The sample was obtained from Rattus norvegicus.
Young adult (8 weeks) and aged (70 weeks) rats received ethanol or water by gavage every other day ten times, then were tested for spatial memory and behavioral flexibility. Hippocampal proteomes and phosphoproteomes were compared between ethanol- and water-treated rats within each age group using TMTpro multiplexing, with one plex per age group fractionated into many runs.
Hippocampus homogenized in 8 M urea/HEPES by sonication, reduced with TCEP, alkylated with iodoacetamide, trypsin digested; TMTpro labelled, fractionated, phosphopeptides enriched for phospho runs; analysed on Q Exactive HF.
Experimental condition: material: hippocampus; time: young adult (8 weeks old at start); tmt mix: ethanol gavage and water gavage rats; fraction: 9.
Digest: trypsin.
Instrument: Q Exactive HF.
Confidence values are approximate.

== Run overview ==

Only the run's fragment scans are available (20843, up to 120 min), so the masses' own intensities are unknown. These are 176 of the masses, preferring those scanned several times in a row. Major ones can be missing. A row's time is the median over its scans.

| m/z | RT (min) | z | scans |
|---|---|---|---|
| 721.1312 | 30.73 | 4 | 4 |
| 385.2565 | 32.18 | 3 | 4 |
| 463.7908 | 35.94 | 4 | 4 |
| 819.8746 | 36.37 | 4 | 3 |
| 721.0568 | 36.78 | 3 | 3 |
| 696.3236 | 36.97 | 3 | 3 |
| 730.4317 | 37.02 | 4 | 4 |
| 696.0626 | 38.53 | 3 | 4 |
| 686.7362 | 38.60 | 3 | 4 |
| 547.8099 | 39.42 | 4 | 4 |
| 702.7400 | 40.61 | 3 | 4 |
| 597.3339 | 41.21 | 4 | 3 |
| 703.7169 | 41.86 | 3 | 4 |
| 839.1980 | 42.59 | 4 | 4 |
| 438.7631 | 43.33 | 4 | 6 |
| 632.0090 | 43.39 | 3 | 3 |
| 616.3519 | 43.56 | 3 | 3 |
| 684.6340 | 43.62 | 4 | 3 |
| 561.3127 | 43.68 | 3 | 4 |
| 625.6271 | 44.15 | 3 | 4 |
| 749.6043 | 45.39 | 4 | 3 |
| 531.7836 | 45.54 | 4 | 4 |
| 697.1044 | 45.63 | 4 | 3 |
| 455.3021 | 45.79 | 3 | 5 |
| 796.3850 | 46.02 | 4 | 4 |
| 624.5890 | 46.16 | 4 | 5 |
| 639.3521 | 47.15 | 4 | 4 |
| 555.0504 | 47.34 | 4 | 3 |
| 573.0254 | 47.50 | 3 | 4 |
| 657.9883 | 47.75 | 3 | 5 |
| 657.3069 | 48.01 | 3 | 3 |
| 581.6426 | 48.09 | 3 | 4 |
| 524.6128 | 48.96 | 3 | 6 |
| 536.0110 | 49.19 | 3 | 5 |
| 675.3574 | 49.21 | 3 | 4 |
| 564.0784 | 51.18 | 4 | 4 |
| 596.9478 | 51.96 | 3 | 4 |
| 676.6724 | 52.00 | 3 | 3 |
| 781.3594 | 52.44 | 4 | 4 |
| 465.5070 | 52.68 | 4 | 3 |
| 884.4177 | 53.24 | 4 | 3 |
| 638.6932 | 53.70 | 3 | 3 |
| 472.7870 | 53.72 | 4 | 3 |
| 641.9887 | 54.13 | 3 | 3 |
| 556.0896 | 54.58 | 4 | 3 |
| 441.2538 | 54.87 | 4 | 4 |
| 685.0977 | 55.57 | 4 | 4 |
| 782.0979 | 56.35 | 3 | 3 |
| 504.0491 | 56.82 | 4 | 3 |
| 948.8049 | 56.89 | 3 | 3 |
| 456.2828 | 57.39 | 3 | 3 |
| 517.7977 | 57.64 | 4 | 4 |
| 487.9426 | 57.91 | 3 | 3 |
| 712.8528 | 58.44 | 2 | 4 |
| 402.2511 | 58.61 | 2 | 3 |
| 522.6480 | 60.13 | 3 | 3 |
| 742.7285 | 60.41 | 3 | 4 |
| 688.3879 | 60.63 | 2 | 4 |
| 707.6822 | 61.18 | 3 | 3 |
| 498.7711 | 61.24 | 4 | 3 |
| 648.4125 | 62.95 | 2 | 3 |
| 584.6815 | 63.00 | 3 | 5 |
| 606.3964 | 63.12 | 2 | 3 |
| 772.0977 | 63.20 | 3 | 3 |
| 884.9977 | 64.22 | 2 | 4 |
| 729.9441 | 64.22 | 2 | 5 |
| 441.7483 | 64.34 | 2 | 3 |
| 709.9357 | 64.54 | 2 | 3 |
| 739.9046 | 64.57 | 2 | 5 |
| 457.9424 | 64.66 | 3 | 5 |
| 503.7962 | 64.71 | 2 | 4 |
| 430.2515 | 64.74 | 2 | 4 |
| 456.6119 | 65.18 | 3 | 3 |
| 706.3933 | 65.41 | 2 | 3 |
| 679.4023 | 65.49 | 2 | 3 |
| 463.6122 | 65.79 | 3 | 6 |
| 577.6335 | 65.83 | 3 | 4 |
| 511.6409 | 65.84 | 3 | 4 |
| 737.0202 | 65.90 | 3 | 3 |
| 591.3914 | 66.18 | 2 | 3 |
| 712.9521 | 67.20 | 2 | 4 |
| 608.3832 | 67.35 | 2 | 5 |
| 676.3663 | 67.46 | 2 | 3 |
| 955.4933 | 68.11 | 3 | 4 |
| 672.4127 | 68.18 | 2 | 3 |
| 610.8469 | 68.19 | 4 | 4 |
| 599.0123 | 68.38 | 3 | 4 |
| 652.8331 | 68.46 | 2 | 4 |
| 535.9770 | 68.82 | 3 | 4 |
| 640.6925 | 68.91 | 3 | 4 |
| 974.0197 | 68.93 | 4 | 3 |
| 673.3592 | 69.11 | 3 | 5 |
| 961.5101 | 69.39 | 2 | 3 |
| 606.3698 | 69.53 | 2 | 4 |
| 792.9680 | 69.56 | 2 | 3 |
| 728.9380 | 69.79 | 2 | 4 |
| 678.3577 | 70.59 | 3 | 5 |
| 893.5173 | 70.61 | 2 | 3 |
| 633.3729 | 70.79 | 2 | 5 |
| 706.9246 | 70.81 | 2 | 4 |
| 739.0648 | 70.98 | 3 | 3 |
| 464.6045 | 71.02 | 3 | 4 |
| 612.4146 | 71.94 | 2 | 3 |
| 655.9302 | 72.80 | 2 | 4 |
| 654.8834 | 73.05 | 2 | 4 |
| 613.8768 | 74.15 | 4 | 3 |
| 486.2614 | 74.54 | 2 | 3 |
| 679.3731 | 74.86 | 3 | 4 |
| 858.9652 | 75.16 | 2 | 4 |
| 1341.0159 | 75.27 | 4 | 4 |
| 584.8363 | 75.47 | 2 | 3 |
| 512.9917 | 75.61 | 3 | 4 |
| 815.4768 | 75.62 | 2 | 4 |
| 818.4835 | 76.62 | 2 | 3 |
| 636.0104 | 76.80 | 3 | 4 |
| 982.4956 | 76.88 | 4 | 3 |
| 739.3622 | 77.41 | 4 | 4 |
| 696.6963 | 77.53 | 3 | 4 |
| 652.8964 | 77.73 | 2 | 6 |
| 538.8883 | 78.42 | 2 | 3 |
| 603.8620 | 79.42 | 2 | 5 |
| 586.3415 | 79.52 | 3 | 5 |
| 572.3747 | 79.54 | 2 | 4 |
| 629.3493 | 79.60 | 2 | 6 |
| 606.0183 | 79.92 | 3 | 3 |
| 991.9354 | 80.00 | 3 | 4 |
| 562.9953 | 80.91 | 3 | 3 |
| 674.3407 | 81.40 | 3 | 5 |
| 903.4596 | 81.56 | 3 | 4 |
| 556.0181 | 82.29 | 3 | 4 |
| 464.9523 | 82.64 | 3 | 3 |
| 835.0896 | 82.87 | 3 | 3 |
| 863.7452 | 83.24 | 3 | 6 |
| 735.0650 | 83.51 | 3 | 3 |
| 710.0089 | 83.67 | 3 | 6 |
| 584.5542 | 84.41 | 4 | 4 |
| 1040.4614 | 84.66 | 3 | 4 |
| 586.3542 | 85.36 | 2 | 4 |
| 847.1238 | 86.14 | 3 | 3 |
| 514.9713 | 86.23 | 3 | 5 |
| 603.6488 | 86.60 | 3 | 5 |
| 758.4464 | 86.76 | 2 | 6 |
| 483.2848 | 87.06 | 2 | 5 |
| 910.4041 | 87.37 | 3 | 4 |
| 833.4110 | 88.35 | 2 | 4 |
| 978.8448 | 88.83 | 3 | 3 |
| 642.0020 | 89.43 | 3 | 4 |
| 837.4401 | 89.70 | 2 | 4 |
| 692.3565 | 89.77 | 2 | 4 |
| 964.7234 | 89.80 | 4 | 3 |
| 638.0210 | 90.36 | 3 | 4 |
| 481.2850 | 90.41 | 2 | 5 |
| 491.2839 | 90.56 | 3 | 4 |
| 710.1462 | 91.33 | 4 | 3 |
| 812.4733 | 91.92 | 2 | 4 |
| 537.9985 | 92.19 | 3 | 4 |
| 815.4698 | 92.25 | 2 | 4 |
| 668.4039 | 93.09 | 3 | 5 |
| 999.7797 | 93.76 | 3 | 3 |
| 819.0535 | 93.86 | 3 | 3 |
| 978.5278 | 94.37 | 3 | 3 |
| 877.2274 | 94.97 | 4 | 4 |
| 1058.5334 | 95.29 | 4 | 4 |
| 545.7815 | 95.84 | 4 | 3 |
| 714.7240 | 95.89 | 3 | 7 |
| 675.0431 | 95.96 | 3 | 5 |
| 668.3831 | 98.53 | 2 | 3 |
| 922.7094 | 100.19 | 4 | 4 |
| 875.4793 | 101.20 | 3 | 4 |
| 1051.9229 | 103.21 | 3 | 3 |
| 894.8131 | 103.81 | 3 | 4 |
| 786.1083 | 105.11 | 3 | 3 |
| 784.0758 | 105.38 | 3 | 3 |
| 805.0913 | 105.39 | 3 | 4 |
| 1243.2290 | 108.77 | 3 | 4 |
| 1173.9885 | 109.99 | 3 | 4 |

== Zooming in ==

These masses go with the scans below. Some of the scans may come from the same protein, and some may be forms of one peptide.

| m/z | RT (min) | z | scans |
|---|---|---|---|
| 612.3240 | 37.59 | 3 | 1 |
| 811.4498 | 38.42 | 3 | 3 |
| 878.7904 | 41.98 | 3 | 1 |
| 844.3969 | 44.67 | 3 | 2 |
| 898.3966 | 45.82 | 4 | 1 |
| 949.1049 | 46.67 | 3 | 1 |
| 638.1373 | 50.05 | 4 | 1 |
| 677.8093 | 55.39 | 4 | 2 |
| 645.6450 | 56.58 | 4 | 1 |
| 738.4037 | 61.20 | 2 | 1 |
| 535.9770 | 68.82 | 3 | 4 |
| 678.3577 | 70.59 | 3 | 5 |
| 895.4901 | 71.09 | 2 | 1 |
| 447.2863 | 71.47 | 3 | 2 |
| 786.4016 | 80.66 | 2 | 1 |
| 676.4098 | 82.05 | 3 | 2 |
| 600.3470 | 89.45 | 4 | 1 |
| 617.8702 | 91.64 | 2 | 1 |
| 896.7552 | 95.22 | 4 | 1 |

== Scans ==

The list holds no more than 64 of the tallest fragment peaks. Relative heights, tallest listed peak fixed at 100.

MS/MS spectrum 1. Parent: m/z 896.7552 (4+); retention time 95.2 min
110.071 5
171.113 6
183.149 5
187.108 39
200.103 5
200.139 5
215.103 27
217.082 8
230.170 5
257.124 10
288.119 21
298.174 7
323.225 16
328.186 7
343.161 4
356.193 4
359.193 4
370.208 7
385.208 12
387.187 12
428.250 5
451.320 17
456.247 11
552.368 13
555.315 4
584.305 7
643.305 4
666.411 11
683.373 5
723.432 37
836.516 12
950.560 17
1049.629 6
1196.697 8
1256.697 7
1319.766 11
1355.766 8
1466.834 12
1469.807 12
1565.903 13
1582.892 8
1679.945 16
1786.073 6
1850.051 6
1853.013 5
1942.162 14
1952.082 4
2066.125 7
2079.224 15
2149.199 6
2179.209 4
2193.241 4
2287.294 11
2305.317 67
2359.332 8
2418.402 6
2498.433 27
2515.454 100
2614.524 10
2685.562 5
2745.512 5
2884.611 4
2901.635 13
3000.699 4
Peaks accounted for: y1 +K[+304.2071] (451.320), y2 +T (552.368), y3 +N (666.411), y4 +G (723.432), y5 +L (836.516), y6 +N (950.560), y7 +V (1049.629), y8 +F (1196.697), y28²⁺ (1582.892), y18-H2O (2193.241), internal-GAQ (257.124), internal-SEA (288.119), internal-GAQV (356.193), internal-LGAQ (370.208), internal-VSEA (387.187), imm H (110.071)
Best hit: [+304.2071]-DVLGAQVSEAVPLPEHGVSVVFVNLGNTK[+304.2071]
Confidence in the match: 90%
Competing matches: none
From: Methylmalonyl CoA epimerase (Mcee, A0A8I6AMQ5)

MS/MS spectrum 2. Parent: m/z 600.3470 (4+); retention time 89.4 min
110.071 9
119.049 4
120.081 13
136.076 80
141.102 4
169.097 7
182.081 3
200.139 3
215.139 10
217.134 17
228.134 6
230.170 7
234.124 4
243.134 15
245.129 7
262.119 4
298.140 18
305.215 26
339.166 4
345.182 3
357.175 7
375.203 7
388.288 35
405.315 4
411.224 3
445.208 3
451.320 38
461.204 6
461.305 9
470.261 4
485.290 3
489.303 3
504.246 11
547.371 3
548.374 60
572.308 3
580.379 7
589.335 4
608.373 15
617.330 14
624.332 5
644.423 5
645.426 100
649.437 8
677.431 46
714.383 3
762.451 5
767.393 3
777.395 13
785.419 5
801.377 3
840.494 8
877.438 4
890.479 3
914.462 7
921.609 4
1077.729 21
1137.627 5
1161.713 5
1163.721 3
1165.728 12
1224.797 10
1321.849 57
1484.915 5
Peaks accounted for: nothing assigned
Best hit: unknown

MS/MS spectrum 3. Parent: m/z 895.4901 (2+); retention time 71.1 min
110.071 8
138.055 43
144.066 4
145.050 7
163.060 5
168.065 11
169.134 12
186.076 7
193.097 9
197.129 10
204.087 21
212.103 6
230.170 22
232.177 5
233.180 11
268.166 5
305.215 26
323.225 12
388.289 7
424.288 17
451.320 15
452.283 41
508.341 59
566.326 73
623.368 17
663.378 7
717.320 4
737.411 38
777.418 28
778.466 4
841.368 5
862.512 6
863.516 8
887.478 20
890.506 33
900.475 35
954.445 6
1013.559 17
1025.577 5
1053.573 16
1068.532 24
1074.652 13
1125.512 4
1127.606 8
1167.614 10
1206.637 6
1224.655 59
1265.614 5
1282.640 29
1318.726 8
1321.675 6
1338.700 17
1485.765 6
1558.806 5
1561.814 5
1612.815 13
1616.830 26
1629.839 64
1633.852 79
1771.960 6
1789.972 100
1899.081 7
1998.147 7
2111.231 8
Peaks accounted for: y1 +K[+304.2071] (451.320), y2 +G (508.341), y3 +D (623.368), y4 +N (737.411), y5 +Y (900.475), y6 +L (1013.559), y7 +N (1127.606), y8 +P (1224.655), y9 +N (1338.700), b1 +[+304.2071]-F (452.283), b2 +N (566.326), b3 +P (663.378), b4 +N (777.418), b5 +L (890.506), b6 +Y (1053.573), b7 +N (1167.614), b8 +D (1282.640), y8-H2O (1206.637), b8-NH3 (1265.614), a1 (424.288), a5 (862.512), a6 (1025.577), p (1789.972), internal-NP (212.103), internal-PNLYND (717.320), tag ion (305.215)
Best hit: [+304.2071]-FNPNLYNDGK[+304.2071]
Confidence in the match: 99%
Competing matches: none
From: Dual E2 ubiquitin-conjugating enzyme/E3 ubiquitin-protein ligase BIRC6 (Birc6, A0A0G2JZ53)

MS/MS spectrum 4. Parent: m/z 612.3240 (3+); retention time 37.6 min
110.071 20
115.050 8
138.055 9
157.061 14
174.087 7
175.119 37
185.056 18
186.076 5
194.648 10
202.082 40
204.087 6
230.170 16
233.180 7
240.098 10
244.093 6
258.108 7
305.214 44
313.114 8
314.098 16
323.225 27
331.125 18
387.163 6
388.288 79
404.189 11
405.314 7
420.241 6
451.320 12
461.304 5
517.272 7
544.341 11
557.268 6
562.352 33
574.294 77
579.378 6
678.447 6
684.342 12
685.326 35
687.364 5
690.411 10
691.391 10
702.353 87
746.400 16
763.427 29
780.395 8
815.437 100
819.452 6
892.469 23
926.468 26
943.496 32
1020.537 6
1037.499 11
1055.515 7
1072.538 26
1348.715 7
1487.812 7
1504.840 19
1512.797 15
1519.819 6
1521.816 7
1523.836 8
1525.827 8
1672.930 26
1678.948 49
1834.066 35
Peaks accounted for: y1 +R (175.119), y3 +ND (404.189), y4 +L (517.272), y5 +G (574.294), y6 +Q (702.353), y7 +L (815.437), y8 +Q (943.496), y9 +E (1072.538), y10 +K[+304.2071] (1504.840), b2 +SN (202.082), b3 +E (331.125), b4 +K[+304.2071] (763.427), b5 +E (892.469), b6 +Q (1020.537), y3-NH3 (387.163), y5-NH3 (557.268), y6-H2O (684.342), y6-NH3 (685.326), y8-NH3 (926.468), y9-NH3 (1055.515), y10-NH3 (1487.812), b2-NH3 (185.056), b3-H2O (313.114), b3-NH3 (314.098), b4-NH3 (746.400), a2 (174.087), internal-EQ-H2O (240.098), internal-NE (244.093), internal-EQ (258.108), internal-EK[+304.2071]-H2O (544.341), internal-EK[+304.2071] (562.352), internal-K[+304.2071]EQ (690.411), internal-EK[+304.2071]E (691.391), internal-EK[+304.2071]EQ (819.452), tag ion (305.214)
Best hit: SNEK[+304.2071]EQLQGLNDR
Confidence in the match: 99%
Competing matches: none
From: Neurofilament medium polypeptide (Nefm, P12839)

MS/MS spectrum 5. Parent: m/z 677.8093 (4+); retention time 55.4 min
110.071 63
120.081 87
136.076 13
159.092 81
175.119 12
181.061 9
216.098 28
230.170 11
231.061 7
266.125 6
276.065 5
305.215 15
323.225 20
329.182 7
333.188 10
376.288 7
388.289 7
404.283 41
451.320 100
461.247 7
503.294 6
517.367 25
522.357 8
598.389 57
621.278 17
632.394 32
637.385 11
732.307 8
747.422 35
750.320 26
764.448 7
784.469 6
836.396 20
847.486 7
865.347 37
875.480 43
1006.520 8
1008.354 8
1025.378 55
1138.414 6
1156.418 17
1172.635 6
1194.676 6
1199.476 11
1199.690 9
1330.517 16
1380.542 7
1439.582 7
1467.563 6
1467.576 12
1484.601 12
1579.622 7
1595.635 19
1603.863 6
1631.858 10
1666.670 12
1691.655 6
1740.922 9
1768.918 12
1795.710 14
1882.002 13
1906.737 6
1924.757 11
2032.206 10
Peaks accounted for: y1 +K[+304.2071] (451.320), y2 +F (598.389), y3 +W (784.469), b2 +SQ (216.098), b3 +L (329.182), b10 (1199.476), b11 +M (1330.517), b12 +H (1467.576), b13 +Q (1595.635), b14 +A (1666.670), b15 +E (1795.710), b16 +E (1924.757), b16-H2O (1906.737), a12 (1439.582), internal-HQ (266.125), imm H (110.071), imm F (120.081), imm W (159.092), tag ion (305.215)
Best hit: SQLEC[+57.0215]HSDQNMHQAEEWFK[+304.2071]
Confidence in the match: 99%
Competing matches: none
From: Neurofilament medium polypeptide (Nefm, P12839)

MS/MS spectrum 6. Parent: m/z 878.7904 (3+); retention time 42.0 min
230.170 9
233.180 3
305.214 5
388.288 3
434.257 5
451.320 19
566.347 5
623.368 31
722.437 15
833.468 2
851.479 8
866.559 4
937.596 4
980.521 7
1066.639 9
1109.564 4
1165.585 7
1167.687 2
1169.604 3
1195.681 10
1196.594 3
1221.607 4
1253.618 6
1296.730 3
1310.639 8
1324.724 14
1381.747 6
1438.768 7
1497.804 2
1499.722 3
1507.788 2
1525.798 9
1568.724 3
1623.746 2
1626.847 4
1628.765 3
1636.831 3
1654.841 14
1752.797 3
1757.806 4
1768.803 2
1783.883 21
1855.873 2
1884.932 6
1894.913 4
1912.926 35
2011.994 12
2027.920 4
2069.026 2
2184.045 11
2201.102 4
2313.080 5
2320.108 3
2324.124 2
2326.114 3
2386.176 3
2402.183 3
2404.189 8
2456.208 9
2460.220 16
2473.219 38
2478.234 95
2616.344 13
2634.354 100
Peaks accounted for: y1 +K[+304.2071] (451.320), y2 +D (566.347), y3 +G (623.368), y4 +V (722.437), y5 +E (851.479), y6 +E (980.521), y7 +E (1109.564), y8 +S (1196.594), y9 +G (1253.618), y10 +G (1310.639), y12 +EE (1568.724), y14 +AE (1768.803), y15 +K[+304.2071] (2201.102), b1 +[+304.2071]-E (434.257), b2 +K[+304.2071] (866.559), b3 +A (937.596), b4 +E (1066.639), b5 +E (1195.681), b6 +E (1324.724), b7 +G (1381.747), b8 +G (1438.768), b9 +S (1525.798), b10 +E (1654.841), b11 +E (1783.883), b12 +E (1912.926), b13 +V (2011.994), b14 +G (2069.026), b15 +D (2184.045), y5-H2O (833.468), b9-H2O (1507.788), b10-H2O (1636.831), b12-H2O (1894.913), a5 (1167.687), a6 (1296.730), a9 (1497.804), a10 (1626.847), a12 (1884.932), p (2634.354), tag ion (305.214)
Best hit: [+304.2071]-EK[+304.2071]AEEEGGSEEEVGDK[+304.2071]
Confidence in the match: 99%
Competing matches: none
From: Neurofilament medium polypeptide (Nefm, P12839)

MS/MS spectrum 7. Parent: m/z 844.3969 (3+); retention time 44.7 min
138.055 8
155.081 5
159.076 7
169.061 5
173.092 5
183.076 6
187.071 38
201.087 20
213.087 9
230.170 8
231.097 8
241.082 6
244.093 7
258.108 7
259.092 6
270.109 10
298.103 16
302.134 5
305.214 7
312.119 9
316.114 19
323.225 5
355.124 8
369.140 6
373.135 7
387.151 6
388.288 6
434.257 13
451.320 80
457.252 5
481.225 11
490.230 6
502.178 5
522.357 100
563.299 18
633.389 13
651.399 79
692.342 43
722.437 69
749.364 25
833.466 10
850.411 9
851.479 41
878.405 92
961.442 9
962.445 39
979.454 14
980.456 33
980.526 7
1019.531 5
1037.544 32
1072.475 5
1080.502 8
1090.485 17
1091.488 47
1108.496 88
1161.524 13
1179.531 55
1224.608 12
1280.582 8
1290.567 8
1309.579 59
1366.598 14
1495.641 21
Peaks accounted for: y1 +K[+304.2071] (451.320), y2 +A (522.357), y3 +E (651.399), y4 +A (722.437), y5 +E (851.479), y6 +E (980.526), y7 +G (1037.544), b1 +[+304.2071]-E (434.257), b2 +E (563.299), b3 +E (692.342), b4 +G (749.364), b5 +E (878.405), b6 +T (979.454), b7 +E (1108.496), b8 +A (1179.531), y3-H2O (633.389), y5-H2O (833.466), y7-H2O (1019.531), b6-H2O (961.442), b7-H2O (1090.485), b8-H2O (1161.524), b9-H2O (1290.567), a5 (850.411), a7 (1080.502), internal-EG-CO (159.076), internal-EG-H2O (169.061), internal-EA-CO (173.092), internal-EA-H2O (183.076), internal-EG (187.071), internal-EA (201.087), internal-ET-H2O (213.087), internal-ET (231.097), internal-EE-H2O (241.082), internal-GEG (244.093), internal-AEG (258.108), internal-EE (259.092), internal-EEG-H2O (298.103), internal-TEA (302.134), internal-EEG (316.114), internal-EGEG (373.135), internal-EAEG (387.151), tag ion (305.214)
Best hit: [+304.2071]-EEEGETEAEGEGEEAEAK[+304.2071]
Confidence in the match: 99%
Competing matches: none
From: Neurofilament medium polypeptide (Nefm, P12839)

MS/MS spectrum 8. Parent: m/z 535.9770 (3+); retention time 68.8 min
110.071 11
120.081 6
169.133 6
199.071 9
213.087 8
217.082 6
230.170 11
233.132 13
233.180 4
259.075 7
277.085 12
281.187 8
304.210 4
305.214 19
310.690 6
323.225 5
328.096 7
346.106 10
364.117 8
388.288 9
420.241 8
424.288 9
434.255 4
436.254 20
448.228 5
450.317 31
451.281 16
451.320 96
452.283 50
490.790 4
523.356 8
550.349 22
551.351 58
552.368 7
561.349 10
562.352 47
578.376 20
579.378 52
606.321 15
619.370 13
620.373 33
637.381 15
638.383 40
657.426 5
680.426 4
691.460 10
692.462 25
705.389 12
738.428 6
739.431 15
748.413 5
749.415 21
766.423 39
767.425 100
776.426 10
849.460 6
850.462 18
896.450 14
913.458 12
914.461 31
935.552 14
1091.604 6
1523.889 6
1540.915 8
Peaks accounted for: y1 +K[+304.2071] (451.320), y2 +Q (579.378), y3 +L (692.462), b1 +[+304.2071]-F (452.283), b2 +V (551.351), b3 +S (638.383), b4 +E (767.425), b5 +M[+15.9949] (914.461), y2-NH3 (562.352), b3-H2O (620.373), b4-H2O (749.415), b5-CH4SO (850.462), b5-H2O (896.450), b7-CH4SO (1091.604), a1 (424.288), a2 (523.356), a4 (739.431), internal-SE-H2O (199.071), internal-SE (217.082), internal-EM[+15.9949]-H2O (259.075), internal-EM[+15.9949] (277.085), internal-SEM[+15.9949]-H2O (346.106), internal-SEM[+15.9949] (364.117), imm F (120.081), tag ion (305.214)
Best hit: [+304.2071]-FVSEM[+15.9949]LQK[+304.2071]
Confidence in the match: 99%
Competing matches: none
From: Guanine deaminase (Gda, Q9WTT6)

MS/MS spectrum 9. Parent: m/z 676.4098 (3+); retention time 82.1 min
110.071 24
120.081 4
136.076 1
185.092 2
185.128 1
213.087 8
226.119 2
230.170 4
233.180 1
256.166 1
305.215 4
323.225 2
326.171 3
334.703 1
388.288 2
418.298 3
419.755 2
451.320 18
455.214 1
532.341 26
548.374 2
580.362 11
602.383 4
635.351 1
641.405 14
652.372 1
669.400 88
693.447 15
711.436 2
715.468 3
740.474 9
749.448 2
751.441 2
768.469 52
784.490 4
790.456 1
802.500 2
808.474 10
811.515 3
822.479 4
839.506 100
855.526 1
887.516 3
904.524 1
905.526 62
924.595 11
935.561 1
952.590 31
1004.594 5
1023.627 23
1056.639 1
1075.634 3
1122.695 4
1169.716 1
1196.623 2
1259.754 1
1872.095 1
Peaks accounted for: y1 +K[+304.2071] (451.320), y2 +E (580.362), y3 +L (693.447), y4 +D (808.474), y5 +P (905.526), y6 +V (1004.594), y7 +A (1075.634), y9 +AI (1259.754), b1 +[+304.2071]-L (418.298), b2 +N (532.341), b3 +H (669.400), b4 +V (768.469), b5 +A (839.506), b6 +I (952.590), b7 +A (1023.627), b8 +V (1122.695), y4-H2O (790.456), y5-H2O (887.516), b3-NH3 (652.372), b4-NH3 (751.441), b5-NH3 (822.479), b6-NH3 (935.561), a3 (641.405), a4 (740.474), a5 (811.515), a6 (924.595), internal-PD-CO (185.092), internal-AI (185.128), internal-PD (213.087), internal-AIA (256.166), internal-PDL (326.171), internal-PDLE (455.214), imm H (110.071), tag ion (305.215)
Best hit: [+304.2071]-LNHVAIAVPDLEK[+304.2071]
Confidence in the match: 99%
Competing matches: none
From: Methylmalonyl CoA epimerase (Mcee, A0A8I6AMQ5)

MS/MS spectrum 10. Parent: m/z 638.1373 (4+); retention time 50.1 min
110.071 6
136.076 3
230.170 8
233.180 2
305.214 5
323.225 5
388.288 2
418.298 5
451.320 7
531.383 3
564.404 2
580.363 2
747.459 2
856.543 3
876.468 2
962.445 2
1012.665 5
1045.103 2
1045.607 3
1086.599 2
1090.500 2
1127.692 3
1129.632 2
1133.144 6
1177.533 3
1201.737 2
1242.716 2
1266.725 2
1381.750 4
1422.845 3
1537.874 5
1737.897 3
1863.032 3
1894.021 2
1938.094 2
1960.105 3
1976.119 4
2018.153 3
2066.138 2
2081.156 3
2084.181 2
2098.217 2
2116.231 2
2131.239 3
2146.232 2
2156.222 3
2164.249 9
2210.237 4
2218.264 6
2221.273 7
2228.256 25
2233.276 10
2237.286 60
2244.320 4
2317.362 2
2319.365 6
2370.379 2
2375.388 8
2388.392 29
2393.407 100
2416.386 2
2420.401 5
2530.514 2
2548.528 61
Peaks accounted for: y1 +K[+304.2071] (451.320), y2 +E (580.363), y3 +K[+304.2071] (1012.665), y4 +D (1127.692), y5 +D (1242.716), b1 +[+304.2071]-L (418.298), b2 +I (531.383), b4 +SE (747.459), b7 +QK[+304.2071]D (1422.845), b8 +D (1537.874), tag ion (305.214)
Best hit: [+304.2071]-LISEQK[+304.2071]DDK[+304.2071]EK[+304.2071]
Confidence in the match: 90%
Competing matches: none
From: Dual E2 ubiquitin-conjugating enzyme/E3 ubiquitin-protein ligase BIRC6 (Birc6, A0A0G2JZ53)

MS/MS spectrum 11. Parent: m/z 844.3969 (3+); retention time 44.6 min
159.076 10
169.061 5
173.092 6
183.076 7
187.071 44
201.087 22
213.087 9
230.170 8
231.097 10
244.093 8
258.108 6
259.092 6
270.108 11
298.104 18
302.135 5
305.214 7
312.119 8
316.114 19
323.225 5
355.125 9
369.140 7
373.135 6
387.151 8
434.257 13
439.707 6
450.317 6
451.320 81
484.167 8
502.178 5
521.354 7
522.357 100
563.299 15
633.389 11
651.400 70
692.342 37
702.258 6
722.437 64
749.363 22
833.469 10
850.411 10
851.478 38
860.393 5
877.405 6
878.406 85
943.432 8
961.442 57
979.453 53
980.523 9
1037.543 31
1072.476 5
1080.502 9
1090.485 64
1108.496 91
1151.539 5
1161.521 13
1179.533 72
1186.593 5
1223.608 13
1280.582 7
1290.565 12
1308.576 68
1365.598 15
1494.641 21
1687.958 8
The same precursor as scan 7 and at about the same time. The peaks in common include that scan's b8, y1, y2, y3, y4, y5, y6 and y7.
Peaks accounted for: y1 +K[+304.2071] (451.320), y2 +A (522.357), y3 +E (651.400), y4 +A (722.437), y5 +E (851.478), y6 +E (980.523), y7 +G (1037.543), y9 +GE (1223.608), b1 +[+304.2071]-E (434.257), b2 +E (563.299), b3 +E (692.342), b4 +G (749.363), b5 +E (878.406), b6 +T (979.453), b7 +E (1108.496), b8 +A (1179.533), b9 +E (1308.576), b10 +G (1365.598), b11 +E (1494.641), y3-H2O (633.389), y5-H2O (833.469), b5-H2O (860.393), b6-H2O (961.442), b7-H2O (1090.485), b8-H2O (1161.521), b9-H2O (1290.565), a5 (850.411), a7 (1080.502), a8 (1151.539), a9 (1280.582), internal-EG-CO (159.076), internal-EG-H2O (169.061), internal-EA-CO (173.092), internal-EA-H2O (183.076), internal-EG (187.071), internal-EA (201.087), internal-ET-H2O (213.087), internal-ET (231.097), internal-GEG (244.093), internal-AEG (258.108), internal-EE (259.092), internal-EEG-H2O (298.104), internal-TEA (302.135), internal-EEG (316.114), internal-EGEG (373.135), internal-EAEG (387.151), tag ion (305.214)
Best hit: [+304.2071]-EEEGETEAEGEGEEAEAK[+304.2071]
Confidence in the match: 99%
Competing matches: none
From: Neurofilament medium polypeptide (Nefm, P12839)

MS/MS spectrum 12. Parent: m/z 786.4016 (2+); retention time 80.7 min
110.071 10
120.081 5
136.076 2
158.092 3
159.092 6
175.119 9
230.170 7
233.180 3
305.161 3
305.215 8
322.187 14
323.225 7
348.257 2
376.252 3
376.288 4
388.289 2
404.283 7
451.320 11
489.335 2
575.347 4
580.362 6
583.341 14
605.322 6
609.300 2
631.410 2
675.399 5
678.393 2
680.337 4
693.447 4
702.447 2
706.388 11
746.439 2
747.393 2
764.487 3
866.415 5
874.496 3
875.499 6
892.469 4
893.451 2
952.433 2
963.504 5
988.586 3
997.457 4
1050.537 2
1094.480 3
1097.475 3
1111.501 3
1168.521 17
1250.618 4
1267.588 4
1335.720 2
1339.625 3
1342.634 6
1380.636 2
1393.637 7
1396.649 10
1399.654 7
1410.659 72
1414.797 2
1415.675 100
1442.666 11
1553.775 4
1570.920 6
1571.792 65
Peaks accounted for: y1 +R (175.119), y2 +F (322.187), y5 +SAE (609.300), y6 +A (680.337), y7 +W (866.415), y8 +M (997.457), y9 +N (1111.501), y10 +G (1168.521), b1 +[+304.2071]-V (404.283), b3 +GN (575.347), b4 +M (706.388), b5 +W (892.469), b6 +A (963.504), b7 +S (1050.537), b9 +AE (1250.618), y1-NH3 (158.092), y2-NH3 (305.161), y9-NH3 (1094.480), a1 (376.288), a4 (678.393), p (1571.792), imm F (120.081), imm W (159.092), tag ion (305.215)
Best hit: [+304.2071]-VGNMWASAEFR
Confidence in the match: 99%
Competing matches: none
From: Protein transport protein sec16 (Sec16a, A0A8I5ZTA3)

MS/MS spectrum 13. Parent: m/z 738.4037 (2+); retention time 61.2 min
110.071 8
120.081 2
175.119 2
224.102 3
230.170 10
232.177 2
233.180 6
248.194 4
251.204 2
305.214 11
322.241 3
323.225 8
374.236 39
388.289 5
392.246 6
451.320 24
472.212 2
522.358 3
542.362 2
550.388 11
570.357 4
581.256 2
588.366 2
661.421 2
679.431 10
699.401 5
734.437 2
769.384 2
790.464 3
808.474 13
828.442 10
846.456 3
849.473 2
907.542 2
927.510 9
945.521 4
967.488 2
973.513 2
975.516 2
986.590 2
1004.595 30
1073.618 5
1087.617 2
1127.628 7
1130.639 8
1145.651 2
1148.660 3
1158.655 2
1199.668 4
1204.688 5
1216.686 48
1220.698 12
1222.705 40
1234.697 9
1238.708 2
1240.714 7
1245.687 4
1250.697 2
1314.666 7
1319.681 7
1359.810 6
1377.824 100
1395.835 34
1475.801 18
Peaks accounted for: y1 +K[+304.2071] (451.320), y2 +V (550.388), y3 +E (679.431), y4 +E (808.474), y5 +V (907.542), y6 +P (1004.595), b1 +[+304.2071]-S[+79.9663] (472.212), y3-H2O (661.421), y4-H2O (790.464), y6-H2O (986.590), b3-H3PO4 (570.357), b4-H3PO4 (699.401), b5-H3PO4 (828.442), b6-H3PO4 (927.510), p (1475.801), tag ion (305.214)
Best hit: [+304.2071]-S[+79.9663]PVEEVK[+304.2071]
Confidence in the match: 99%
Competing matches: none
From: Neurofilament medium polypeptide (Nefm, P12839) (or a close relative)

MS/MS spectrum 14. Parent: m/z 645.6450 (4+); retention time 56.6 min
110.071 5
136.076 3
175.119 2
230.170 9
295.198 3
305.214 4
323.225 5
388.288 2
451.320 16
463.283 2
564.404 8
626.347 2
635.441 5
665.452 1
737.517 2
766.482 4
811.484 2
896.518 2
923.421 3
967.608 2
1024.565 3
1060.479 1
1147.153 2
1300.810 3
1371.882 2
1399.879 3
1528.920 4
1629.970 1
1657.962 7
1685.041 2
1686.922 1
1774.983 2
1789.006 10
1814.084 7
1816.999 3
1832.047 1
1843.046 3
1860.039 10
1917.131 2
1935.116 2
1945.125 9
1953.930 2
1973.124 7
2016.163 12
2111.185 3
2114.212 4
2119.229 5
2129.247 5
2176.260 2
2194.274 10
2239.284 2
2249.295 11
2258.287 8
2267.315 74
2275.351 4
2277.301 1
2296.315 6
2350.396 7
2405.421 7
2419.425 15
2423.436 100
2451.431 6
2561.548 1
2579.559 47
Peaks accounted for: y1 +K[+304.2071] (451.320), y2 +I (564.404), y3 +A (635.441), y4 +M (766.482), y6 +EE (1024.565), y11 (1843.046), b1 +[+304.2071]-K[+304.2071] (737.517), b3 +TE (967.608), b7 (1685.041), b8 +E (1814.084), b9 +M (1945.125), b10 +A (2016.163), b11 +I (2129.247), a9 (1917.131), p (2579.559), tag ion (305.214)
Best hit: [+304.2071]-K[+304.2071]TEGK[+304.2071]VEEMAIK[+304.2071]
Confidence in the match: 99%
Competing matches: none
From: Neurofilament medium polypeptide (Nefm, P12839)

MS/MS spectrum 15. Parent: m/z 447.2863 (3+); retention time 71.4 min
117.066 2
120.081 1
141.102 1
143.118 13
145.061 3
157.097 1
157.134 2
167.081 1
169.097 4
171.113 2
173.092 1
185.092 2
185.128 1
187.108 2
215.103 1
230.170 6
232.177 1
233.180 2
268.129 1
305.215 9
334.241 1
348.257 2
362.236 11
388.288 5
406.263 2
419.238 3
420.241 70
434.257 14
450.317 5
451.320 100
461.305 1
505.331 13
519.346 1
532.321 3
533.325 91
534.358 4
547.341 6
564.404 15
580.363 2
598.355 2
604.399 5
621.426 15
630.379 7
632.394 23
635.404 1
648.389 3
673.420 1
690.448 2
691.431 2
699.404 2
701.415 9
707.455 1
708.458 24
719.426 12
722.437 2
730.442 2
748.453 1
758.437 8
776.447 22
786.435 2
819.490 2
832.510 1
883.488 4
Peaks accounted for: y1 +K[+304.2071] (451.320), y2 +L (564.404), y3 +G (621.426), y4 +S (708.458), b1 +[+304.2071]-D (420.241), b2 +I (533.325), b3 +V (632.394), b4 +S (719.426), b5 +G (776.447), y4-H2O (690.448), y4-NH3 (691.431), b4-H2O (701.415), b5-H2O (758.437), a2 (505.331), a3 (604.399), a5 (748.453), internal-SG-CO (117.066), internal-GL-CO (143.118), internal-SG (145.061), internal-VS-H2O (169.097), internal-GL (171.113), internal-VS (187.108), tag ion (305.215)
Best hit: [+304.2071]-DIVSGLK[+304.2071]
Confidence in the match: 99%
Competing matches: none
From: Rho GDP dissociation inhibitor beta (Arhgdib, A0A8I5ZXI2)

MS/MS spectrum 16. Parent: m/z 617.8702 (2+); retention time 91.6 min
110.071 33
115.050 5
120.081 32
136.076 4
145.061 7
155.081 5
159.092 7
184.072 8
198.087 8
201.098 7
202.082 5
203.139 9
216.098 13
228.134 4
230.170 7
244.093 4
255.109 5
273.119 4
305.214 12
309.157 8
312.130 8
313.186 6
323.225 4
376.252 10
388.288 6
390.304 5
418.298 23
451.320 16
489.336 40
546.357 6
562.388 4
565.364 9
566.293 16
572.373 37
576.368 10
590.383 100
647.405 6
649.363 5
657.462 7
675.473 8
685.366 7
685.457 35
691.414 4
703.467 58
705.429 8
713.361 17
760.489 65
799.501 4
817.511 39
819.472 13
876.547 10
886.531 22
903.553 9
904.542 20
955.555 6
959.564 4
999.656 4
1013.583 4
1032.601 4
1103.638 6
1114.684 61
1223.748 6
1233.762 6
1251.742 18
Peaks accounted for: y2 +AL (203.139), b1 +[+304.2071]-L (418.298), b2 +A (489.336), b3 +T (590.383), b4 +L (703.467), b5 +G (760.489), b6 +G (817.511), b7 +S (904.542), b8 +Q (1032.601), b9 +A (1103.638), y3-H2O (313.186), b3-H2O (572.373), b4-H2O (685.457), b6-H2O (799.501), b7-H2O (886.531), a1 (390.304), a3 (562.388), a4 (675.473), a7 (876.547), internal-GG (115.050), internal-GS (145.061), internal-GGS-H2O (184.072), internal-SQ-H2O (198.087), internal-GGS (202.082), internal-SQ (216.098), internal-LGG (228.134), internal-GSQ-H2O (255.109), internal-GSQ (273.119), tag ion (305.214)
Best hit: [+304.2071]-LATLGGSQAL
Confidence in the match: 99%
Competing matches: none
From: Guanine deaminase (Gda, Q9WTT6)

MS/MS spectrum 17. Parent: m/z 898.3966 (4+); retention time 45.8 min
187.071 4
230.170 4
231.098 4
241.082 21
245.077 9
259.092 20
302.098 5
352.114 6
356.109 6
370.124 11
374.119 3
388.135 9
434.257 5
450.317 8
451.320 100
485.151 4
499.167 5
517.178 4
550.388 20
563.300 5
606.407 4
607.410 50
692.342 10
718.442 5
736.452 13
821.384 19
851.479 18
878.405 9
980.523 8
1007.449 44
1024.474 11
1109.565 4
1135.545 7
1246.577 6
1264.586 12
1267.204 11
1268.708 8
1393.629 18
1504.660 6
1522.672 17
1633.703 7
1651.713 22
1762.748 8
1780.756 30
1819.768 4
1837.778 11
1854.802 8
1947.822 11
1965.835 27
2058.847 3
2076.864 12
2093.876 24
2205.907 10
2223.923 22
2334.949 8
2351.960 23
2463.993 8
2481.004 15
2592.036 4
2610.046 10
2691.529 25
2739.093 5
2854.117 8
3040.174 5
Peaks accounted for: y1 +K[+304.2071] (451.320), y2 +V (550.388), y3 +G (607.410), y4 +E (736.452), y5 +D (851.479), y6 +E (980.523), y7 +E (1109.565), b2 +EE (259.092), b3 +E (388.135), b4 +E (517.178), b7 +GEK[+304.2071] (1135.545), b8 +E (1264.586), b9 +E (1393.629), b10 +E (1522.672), b11 +E (1651.713), b12 +E (1780.756), b13 +G (1837.778), b14 +Q (1965.835), b16 +EE (2223.923), y4-H2O (718.442), b2-H2O (241.082), b3-H2O (370.124), b4-H2O (499.167), b8-H2O (1246.577), b10-H2O (1504.660), b11-H2O (1633.703), b12-H2O (1762.748), b13-H2O (1819.768), b14-H2O (1947.822), b15-H2O (2076.864), b16-H2O (2205.907), b17-H2O (2334.949), b18-H2O (2463.993), a2 (231.098), internal-EG (187.071), internal-ED (245.077), internal-DEG (302.098), internal-EED-H2O (356.109), internal-EED (374.119)
Best hit: EEEEGEK[+304.2071]EEEEEGQEEEEEEDEGVK[+304.2071]
Confidence in the match: 99%
Competing matches: none
From: Neurofilament medium polypeptide (Nefm, P12839)

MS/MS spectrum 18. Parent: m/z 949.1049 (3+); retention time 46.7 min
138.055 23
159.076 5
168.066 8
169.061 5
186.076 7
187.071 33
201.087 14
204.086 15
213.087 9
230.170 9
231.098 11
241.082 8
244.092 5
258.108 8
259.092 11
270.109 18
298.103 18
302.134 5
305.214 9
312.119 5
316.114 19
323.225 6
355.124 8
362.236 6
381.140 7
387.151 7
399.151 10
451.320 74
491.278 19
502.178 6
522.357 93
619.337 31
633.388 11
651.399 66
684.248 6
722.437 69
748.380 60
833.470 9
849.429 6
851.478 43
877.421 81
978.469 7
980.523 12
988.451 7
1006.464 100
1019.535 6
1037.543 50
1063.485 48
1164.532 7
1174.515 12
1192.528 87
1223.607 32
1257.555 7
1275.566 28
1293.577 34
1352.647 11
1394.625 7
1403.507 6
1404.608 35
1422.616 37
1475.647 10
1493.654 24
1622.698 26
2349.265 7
Compared with scan 7, the neutral mass is about 314.12 Da heavier. Recurring here: scan 7's y1, y2, y3, y4, y5, y6 and y7. Shifted by that mass: scan 7's b1 to 748.380 (b4 here), b2 to 877.421 (b5 here), b3 to 1006.464 (b6 here), b4 to 1063.485 (b7 here), b5 to 1192.528 (b8 here).
Peaks accounted for: y1 +K[+304.2071] (451.320), y2 +A (522.357), y3 +E (651.399), y4 +A (722.437), y5 +E (851.478), y6 +E (980.523), y7 +G (1037.543), y9 +GE (1223.607), y10 +E (1352.647), b1 +[+304.2071]-G (362.236), b2 +E (491.278), b3 +Q (619.337), b4 +E (748.380), b5 +E (877.421), b6 +E (1006.464), b7 +G (1063.485), b8 +E (1192.528), b9 +T (1293.577), b10 +E (1422.616), b11 +A (1493.654), b12 +E (1622.698), y3-H2O (633.388), y5-H2O (833.470), y7-H2O (1019.535), b6-H2O (988.451), b8-H2O (1174.515), b9-H2O (1275.566), b10-H2O (1404.608), b11-H2O (1475.647), a5 (849.429), a6 (978.469), a8 (1164.532), a10 (1394.625), internal-EG-CO (159.076), internal-EG-H2O (169.061), internal-EG (187.071), internal-EA (201.087), internal-ET-H2O (213.087), internal-ET (231.098), internal-EE-H2O (241.082), internal-GEG (244.092), internal-EQ (258.108), internal-EE (259.092), internal-EEG-H2O (298.103), internal-TEA (302.134), internal-EEG (316.114), internal-EQE (387.151), tag ion (305.214)
Best hit: [+304.2071]-GEQEEEGETEAEGEGEEAEAK[+304.2071]
Confidence in the match: 99%
Competing matches: none
From: Neurofilament medium polypeptide (Nefm, P12839)

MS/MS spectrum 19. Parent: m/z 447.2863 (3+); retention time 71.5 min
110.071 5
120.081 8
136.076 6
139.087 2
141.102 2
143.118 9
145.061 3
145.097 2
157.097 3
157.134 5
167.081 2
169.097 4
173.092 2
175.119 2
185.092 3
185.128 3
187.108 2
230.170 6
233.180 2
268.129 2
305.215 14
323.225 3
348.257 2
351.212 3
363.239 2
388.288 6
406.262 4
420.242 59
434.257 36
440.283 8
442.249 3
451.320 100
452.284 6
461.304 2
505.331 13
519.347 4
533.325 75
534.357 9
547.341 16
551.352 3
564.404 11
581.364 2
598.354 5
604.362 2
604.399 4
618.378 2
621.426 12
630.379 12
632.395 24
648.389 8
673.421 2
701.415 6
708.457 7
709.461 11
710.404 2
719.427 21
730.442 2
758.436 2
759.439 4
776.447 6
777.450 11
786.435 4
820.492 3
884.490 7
Same precursor as scan 15 and at about the same time. Shared peaks include scan 15's b2, b3, b4, b5, y1, y2, y3 and y4.
Peaks accounted for: y1 +K[+304.2071] (451.320), y2 +L (564.404), y3 +G (621.426), y4 +S (708.457), b1 +[+304.2071]-D (420.242), b2 +I (533.325), b3 +V (632.395), b4 +S (719.427), b5 +G (776.447), b4-H2O (701.415), b5-H2O (758.436), a2 (505.331), a3 (604.399), internal-SG (145.061), internal-VS-H2O (169.097), internal-VS (187.108), tag ion (305.215)
Best hit: [+304.2071]-DIVSGLK[+304.2071]
Confidence in the match: 99%
Competing matches: none
From: Rho GDP dissociation inhibitor beta (Arhgdib, A0A8I5ZXI2)

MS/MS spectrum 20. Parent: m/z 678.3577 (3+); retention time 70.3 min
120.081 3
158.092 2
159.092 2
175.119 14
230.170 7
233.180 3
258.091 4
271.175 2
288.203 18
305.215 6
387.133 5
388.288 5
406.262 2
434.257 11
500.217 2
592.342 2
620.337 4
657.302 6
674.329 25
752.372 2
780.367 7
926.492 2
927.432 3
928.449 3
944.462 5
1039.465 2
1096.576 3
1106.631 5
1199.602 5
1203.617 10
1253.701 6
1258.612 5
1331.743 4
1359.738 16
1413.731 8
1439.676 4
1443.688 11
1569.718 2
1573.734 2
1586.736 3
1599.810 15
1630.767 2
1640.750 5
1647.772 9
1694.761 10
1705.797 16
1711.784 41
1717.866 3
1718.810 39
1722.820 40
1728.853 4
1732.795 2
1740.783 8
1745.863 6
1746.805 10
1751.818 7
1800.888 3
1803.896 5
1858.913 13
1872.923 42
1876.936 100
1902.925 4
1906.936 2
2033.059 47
Peaks accounted for: y1 +R (175.119), y2 +I (288.203), y5 +PC[+57.0215]E (674.329), y6 +K[+304.2071] (1106.631), y7 +F (1253.701), y8 +C[+57.0215] (1413.731), y9 +W (1599.810), b1 +[+304.2071]-E (434.257), b2 +W (620.337), b3 +C[+57.0215] (780.367), b4 +F (927.432), b5 +K[+304.2071] (1359.738), b8 +PC[+57.0215]E (1745.863), y1-NH3 (158.092), y2-NH3 (271.175), y5-NH3 (657.302), a1 (406.262), a2 (592.342), a3 (752.372), a5 (1331.743), a8 (1717.866), p (2033.059), internal-PC[+57.0215]E (387.133), internal-PC[+57.0215]EI (500.217), internal-WC[+57.0215]FK[+304.2071] (926.492), imm F (120.081), imm W (159.092), tag ion (305.215)
Best hit: [+304.2071]-EWC[+57.0215]FK[+304.2071]PC[+57.0215]EIR
Confidence in the match: 99%
Competing matches: none
From: Guanine deaminase (Gda, Q9WTT6)

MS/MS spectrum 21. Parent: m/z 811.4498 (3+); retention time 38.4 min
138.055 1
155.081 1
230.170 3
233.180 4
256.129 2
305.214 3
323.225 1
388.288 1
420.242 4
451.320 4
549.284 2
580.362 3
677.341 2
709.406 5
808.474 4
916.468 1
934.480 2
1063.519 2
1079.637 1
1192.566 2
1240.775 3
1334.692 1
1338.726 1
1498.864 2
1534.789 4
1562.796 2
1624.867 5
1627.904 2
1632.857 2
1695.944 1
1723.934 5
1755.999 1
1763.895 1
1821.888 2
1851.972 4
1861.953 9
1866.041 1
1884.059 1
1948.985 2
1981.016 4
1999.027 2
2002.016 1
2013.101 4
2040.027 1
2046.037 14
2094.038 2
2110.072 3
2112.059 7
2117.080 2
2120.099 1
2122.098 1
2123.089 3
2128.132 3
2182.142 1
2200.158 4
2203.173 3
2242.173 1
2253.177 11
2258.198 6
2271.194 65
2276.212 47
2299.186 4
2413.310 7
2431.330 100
Peaks accounted for: y1 +K[+304.2071] (451.320), y2 +E (580.362), y3 +E (709.406), y4 +V (808.474), y5 +K[+304.2071] (1240.775), y7 +EE (1498.864), y8 +E (1627.904), b5 (934.480), b6 +E (1063.519), b7 +E (1192.566), b8 +K[+304.2071] (1624.867), b9 +V (1723.934), b5-H2O (916.468), a9 (1695.944), tag ion (305.214)
Best hit: DEQK[+304.2071]EEEK[+304.2071]VEEK[+304.2071]
Confidence in the match: 90%
Competing matches: none
From: Neurofilament medium polypeptide (Nefm, P12839)

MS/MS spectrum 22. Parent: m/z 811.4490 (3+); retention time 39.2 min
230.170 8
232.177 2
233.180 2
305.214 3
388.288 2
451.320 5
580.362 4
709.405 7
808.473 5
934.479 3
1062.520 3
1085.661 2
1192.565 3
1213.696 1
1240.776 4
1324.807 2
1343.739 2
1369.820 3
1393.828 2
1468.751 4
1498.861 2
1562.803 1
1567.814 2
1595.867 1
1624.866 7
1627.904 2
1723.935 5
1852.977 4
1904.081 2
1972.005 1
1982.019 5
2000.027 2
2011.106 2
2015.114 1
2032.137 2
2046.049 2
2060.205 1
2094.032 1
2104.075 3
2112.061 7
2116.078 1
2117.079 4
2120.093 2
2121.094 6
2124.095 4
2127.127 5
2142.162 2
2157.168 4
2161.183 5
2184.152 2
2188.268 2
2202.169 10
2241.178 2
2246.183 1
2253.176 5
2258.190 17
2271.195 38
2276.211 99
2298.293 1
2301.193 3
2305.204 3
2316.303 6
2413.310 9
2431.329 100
The same precursor as scan 21. Recurring here: that scan's b9, y1, y2, y3, y4, y5, y7 and y8.
Peaks accounted for: y1 +K[+304.2071] (451.320), y2 +E (580.362), y3 +E (709.405), y4 +V (808.473), y5 +K[+304.2071] (1240.776), y6 +E (1369.820), y7 +E (1498.861), y8 +E (1627.904), y9 +K[+304.2071] (2060.205), y10 +Q (2188.268), b5 (934.479), b7 +EE (1192.565), b8 +K[+304.2071] (1624.866), b9 +V (1723.935), b10 +E (1852.977), b11 +E (1982.019), tag ion (305.214)
Best hit: DEQK[+304.2071]EEEK[+304.2071]VEEK[+304.2071]
Confidence in the match: 90%
Competing matches: none
From: Neurofilament medium polypeptide (Nefm, P12839)

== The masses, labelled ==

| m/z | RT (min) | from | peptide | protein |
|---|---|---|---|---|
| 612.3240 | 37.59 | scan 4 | SNEK[+304.2071]EQLQGLNDR | Nefm |
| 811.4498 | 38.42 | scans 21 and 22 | DEQK[+304.2071]EEEK[+304.2071]VEEK[+304.2071] | Nefm |
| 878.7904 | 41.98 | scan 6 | [+304.2071]-EK[+304.2071]AEEEGGSEEEVGDK[+304.2071] | Nefm |
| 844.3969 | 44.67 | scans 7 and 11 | [+304.2071]-EEEGETEAEGEGEEAEAK[+304.2071] | Nefm |
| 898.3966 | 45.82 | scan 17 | EEEEGEK[+304.2071]EEEEEGQEEEEEEDEGVK[+304.2071] | Nefm |
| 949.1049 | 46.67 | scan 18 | [+304.2071]-GEQEEEGETEAEGEGEEAEAK[+304.2071] | Nefm |
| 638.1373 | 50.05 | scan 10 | [+304.2071]-LISEQK[+304.2071]DDK[+304.2071]EK[+304.2071] | Birc6 |
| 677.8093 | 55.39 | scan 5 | SQLEC[+57.0215]HSDQNMHQAEEWFK[+304.2071] | Nefm |
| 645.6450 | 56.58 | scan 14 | [+304.2071]-K[+304.2071]TEGK[+304.2071]VEEMAIK[+304.2071] | Nefm |
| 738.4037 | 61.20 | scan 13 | [+304.2071]-S[+79.9663]PVEEVK[+304.2071] | Nefm (or a close relative) |
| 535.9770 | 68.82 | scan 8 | [+304.2071]-FVSEM[+15.9949]LQK[+304.2071] | Gda |
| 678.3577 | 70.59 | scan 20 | [+304.2071]-EWC[+57.0215]FK[+304.2071]PC[+57.0215]EIR | Gda |
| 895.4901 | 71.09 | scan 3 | [+304.2071]-FNPNLYNDGK[+304.2071] | Birc6 |
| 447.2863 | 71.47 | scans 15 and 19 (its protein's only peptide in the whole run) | [+304.2071]-DIVSGLK[+304.2071] | Arhgdib (rests on one peptide) |
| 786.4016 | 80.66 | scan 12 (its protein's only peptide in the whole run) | [+304.2071]-VGNMWASAEFR | Sec16a (rests on one peptide) |
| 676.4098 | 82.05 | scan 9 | [+304.2071]-LNHVAIAVPDLEK[+304.2071] | Mcee |
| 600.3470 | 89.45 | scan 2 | unknown | - |
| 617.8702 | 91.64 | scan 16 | [+304.2071]-LATLGGSQAL | Gda |
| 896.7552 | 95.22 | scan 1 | [+304.2071]-DVLGAQVSEAVPLPEHGVSVVFVNLGNTK[+304.2071] | Mcee |

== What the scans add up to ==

- Scans 1 and 9: 2 peptides of Methylmalonyl CoA epimerase (Mcee, A0A8I6AMQ5). These scans cover residues 110-122 and 129-157 of its 238 residues.
- Scans 3 and 10: 2 peptides of Dual E2 ubiquitin-conjugating enzyme/E3 ubiquitin-protein ligase BIRC6 (Birc6, A0A0G2JZ53). These scans cover residues 3973-3983 and 4747-4756 of its 4949 residues.
- Scans 4, 5, 6, 7, 11, 13, 14, 17, 18, 21 and 22: 9 peptides of Neurofilament medium polypeptide (Nefm, P12839). These scans cover residues 98-110, 274-292, 512-536, 556-576, 580-591, 609-615, 625-636 and 705-720 of its 846 residues. 1 of the peptides could also come from a close relative.
- Scans 8, 16 and 20: 3 peptides of Guanine deaminase (Gda, Q9WTT6). These scans cover residues 57-66, 194-201 and 371-380 of its 454 residues.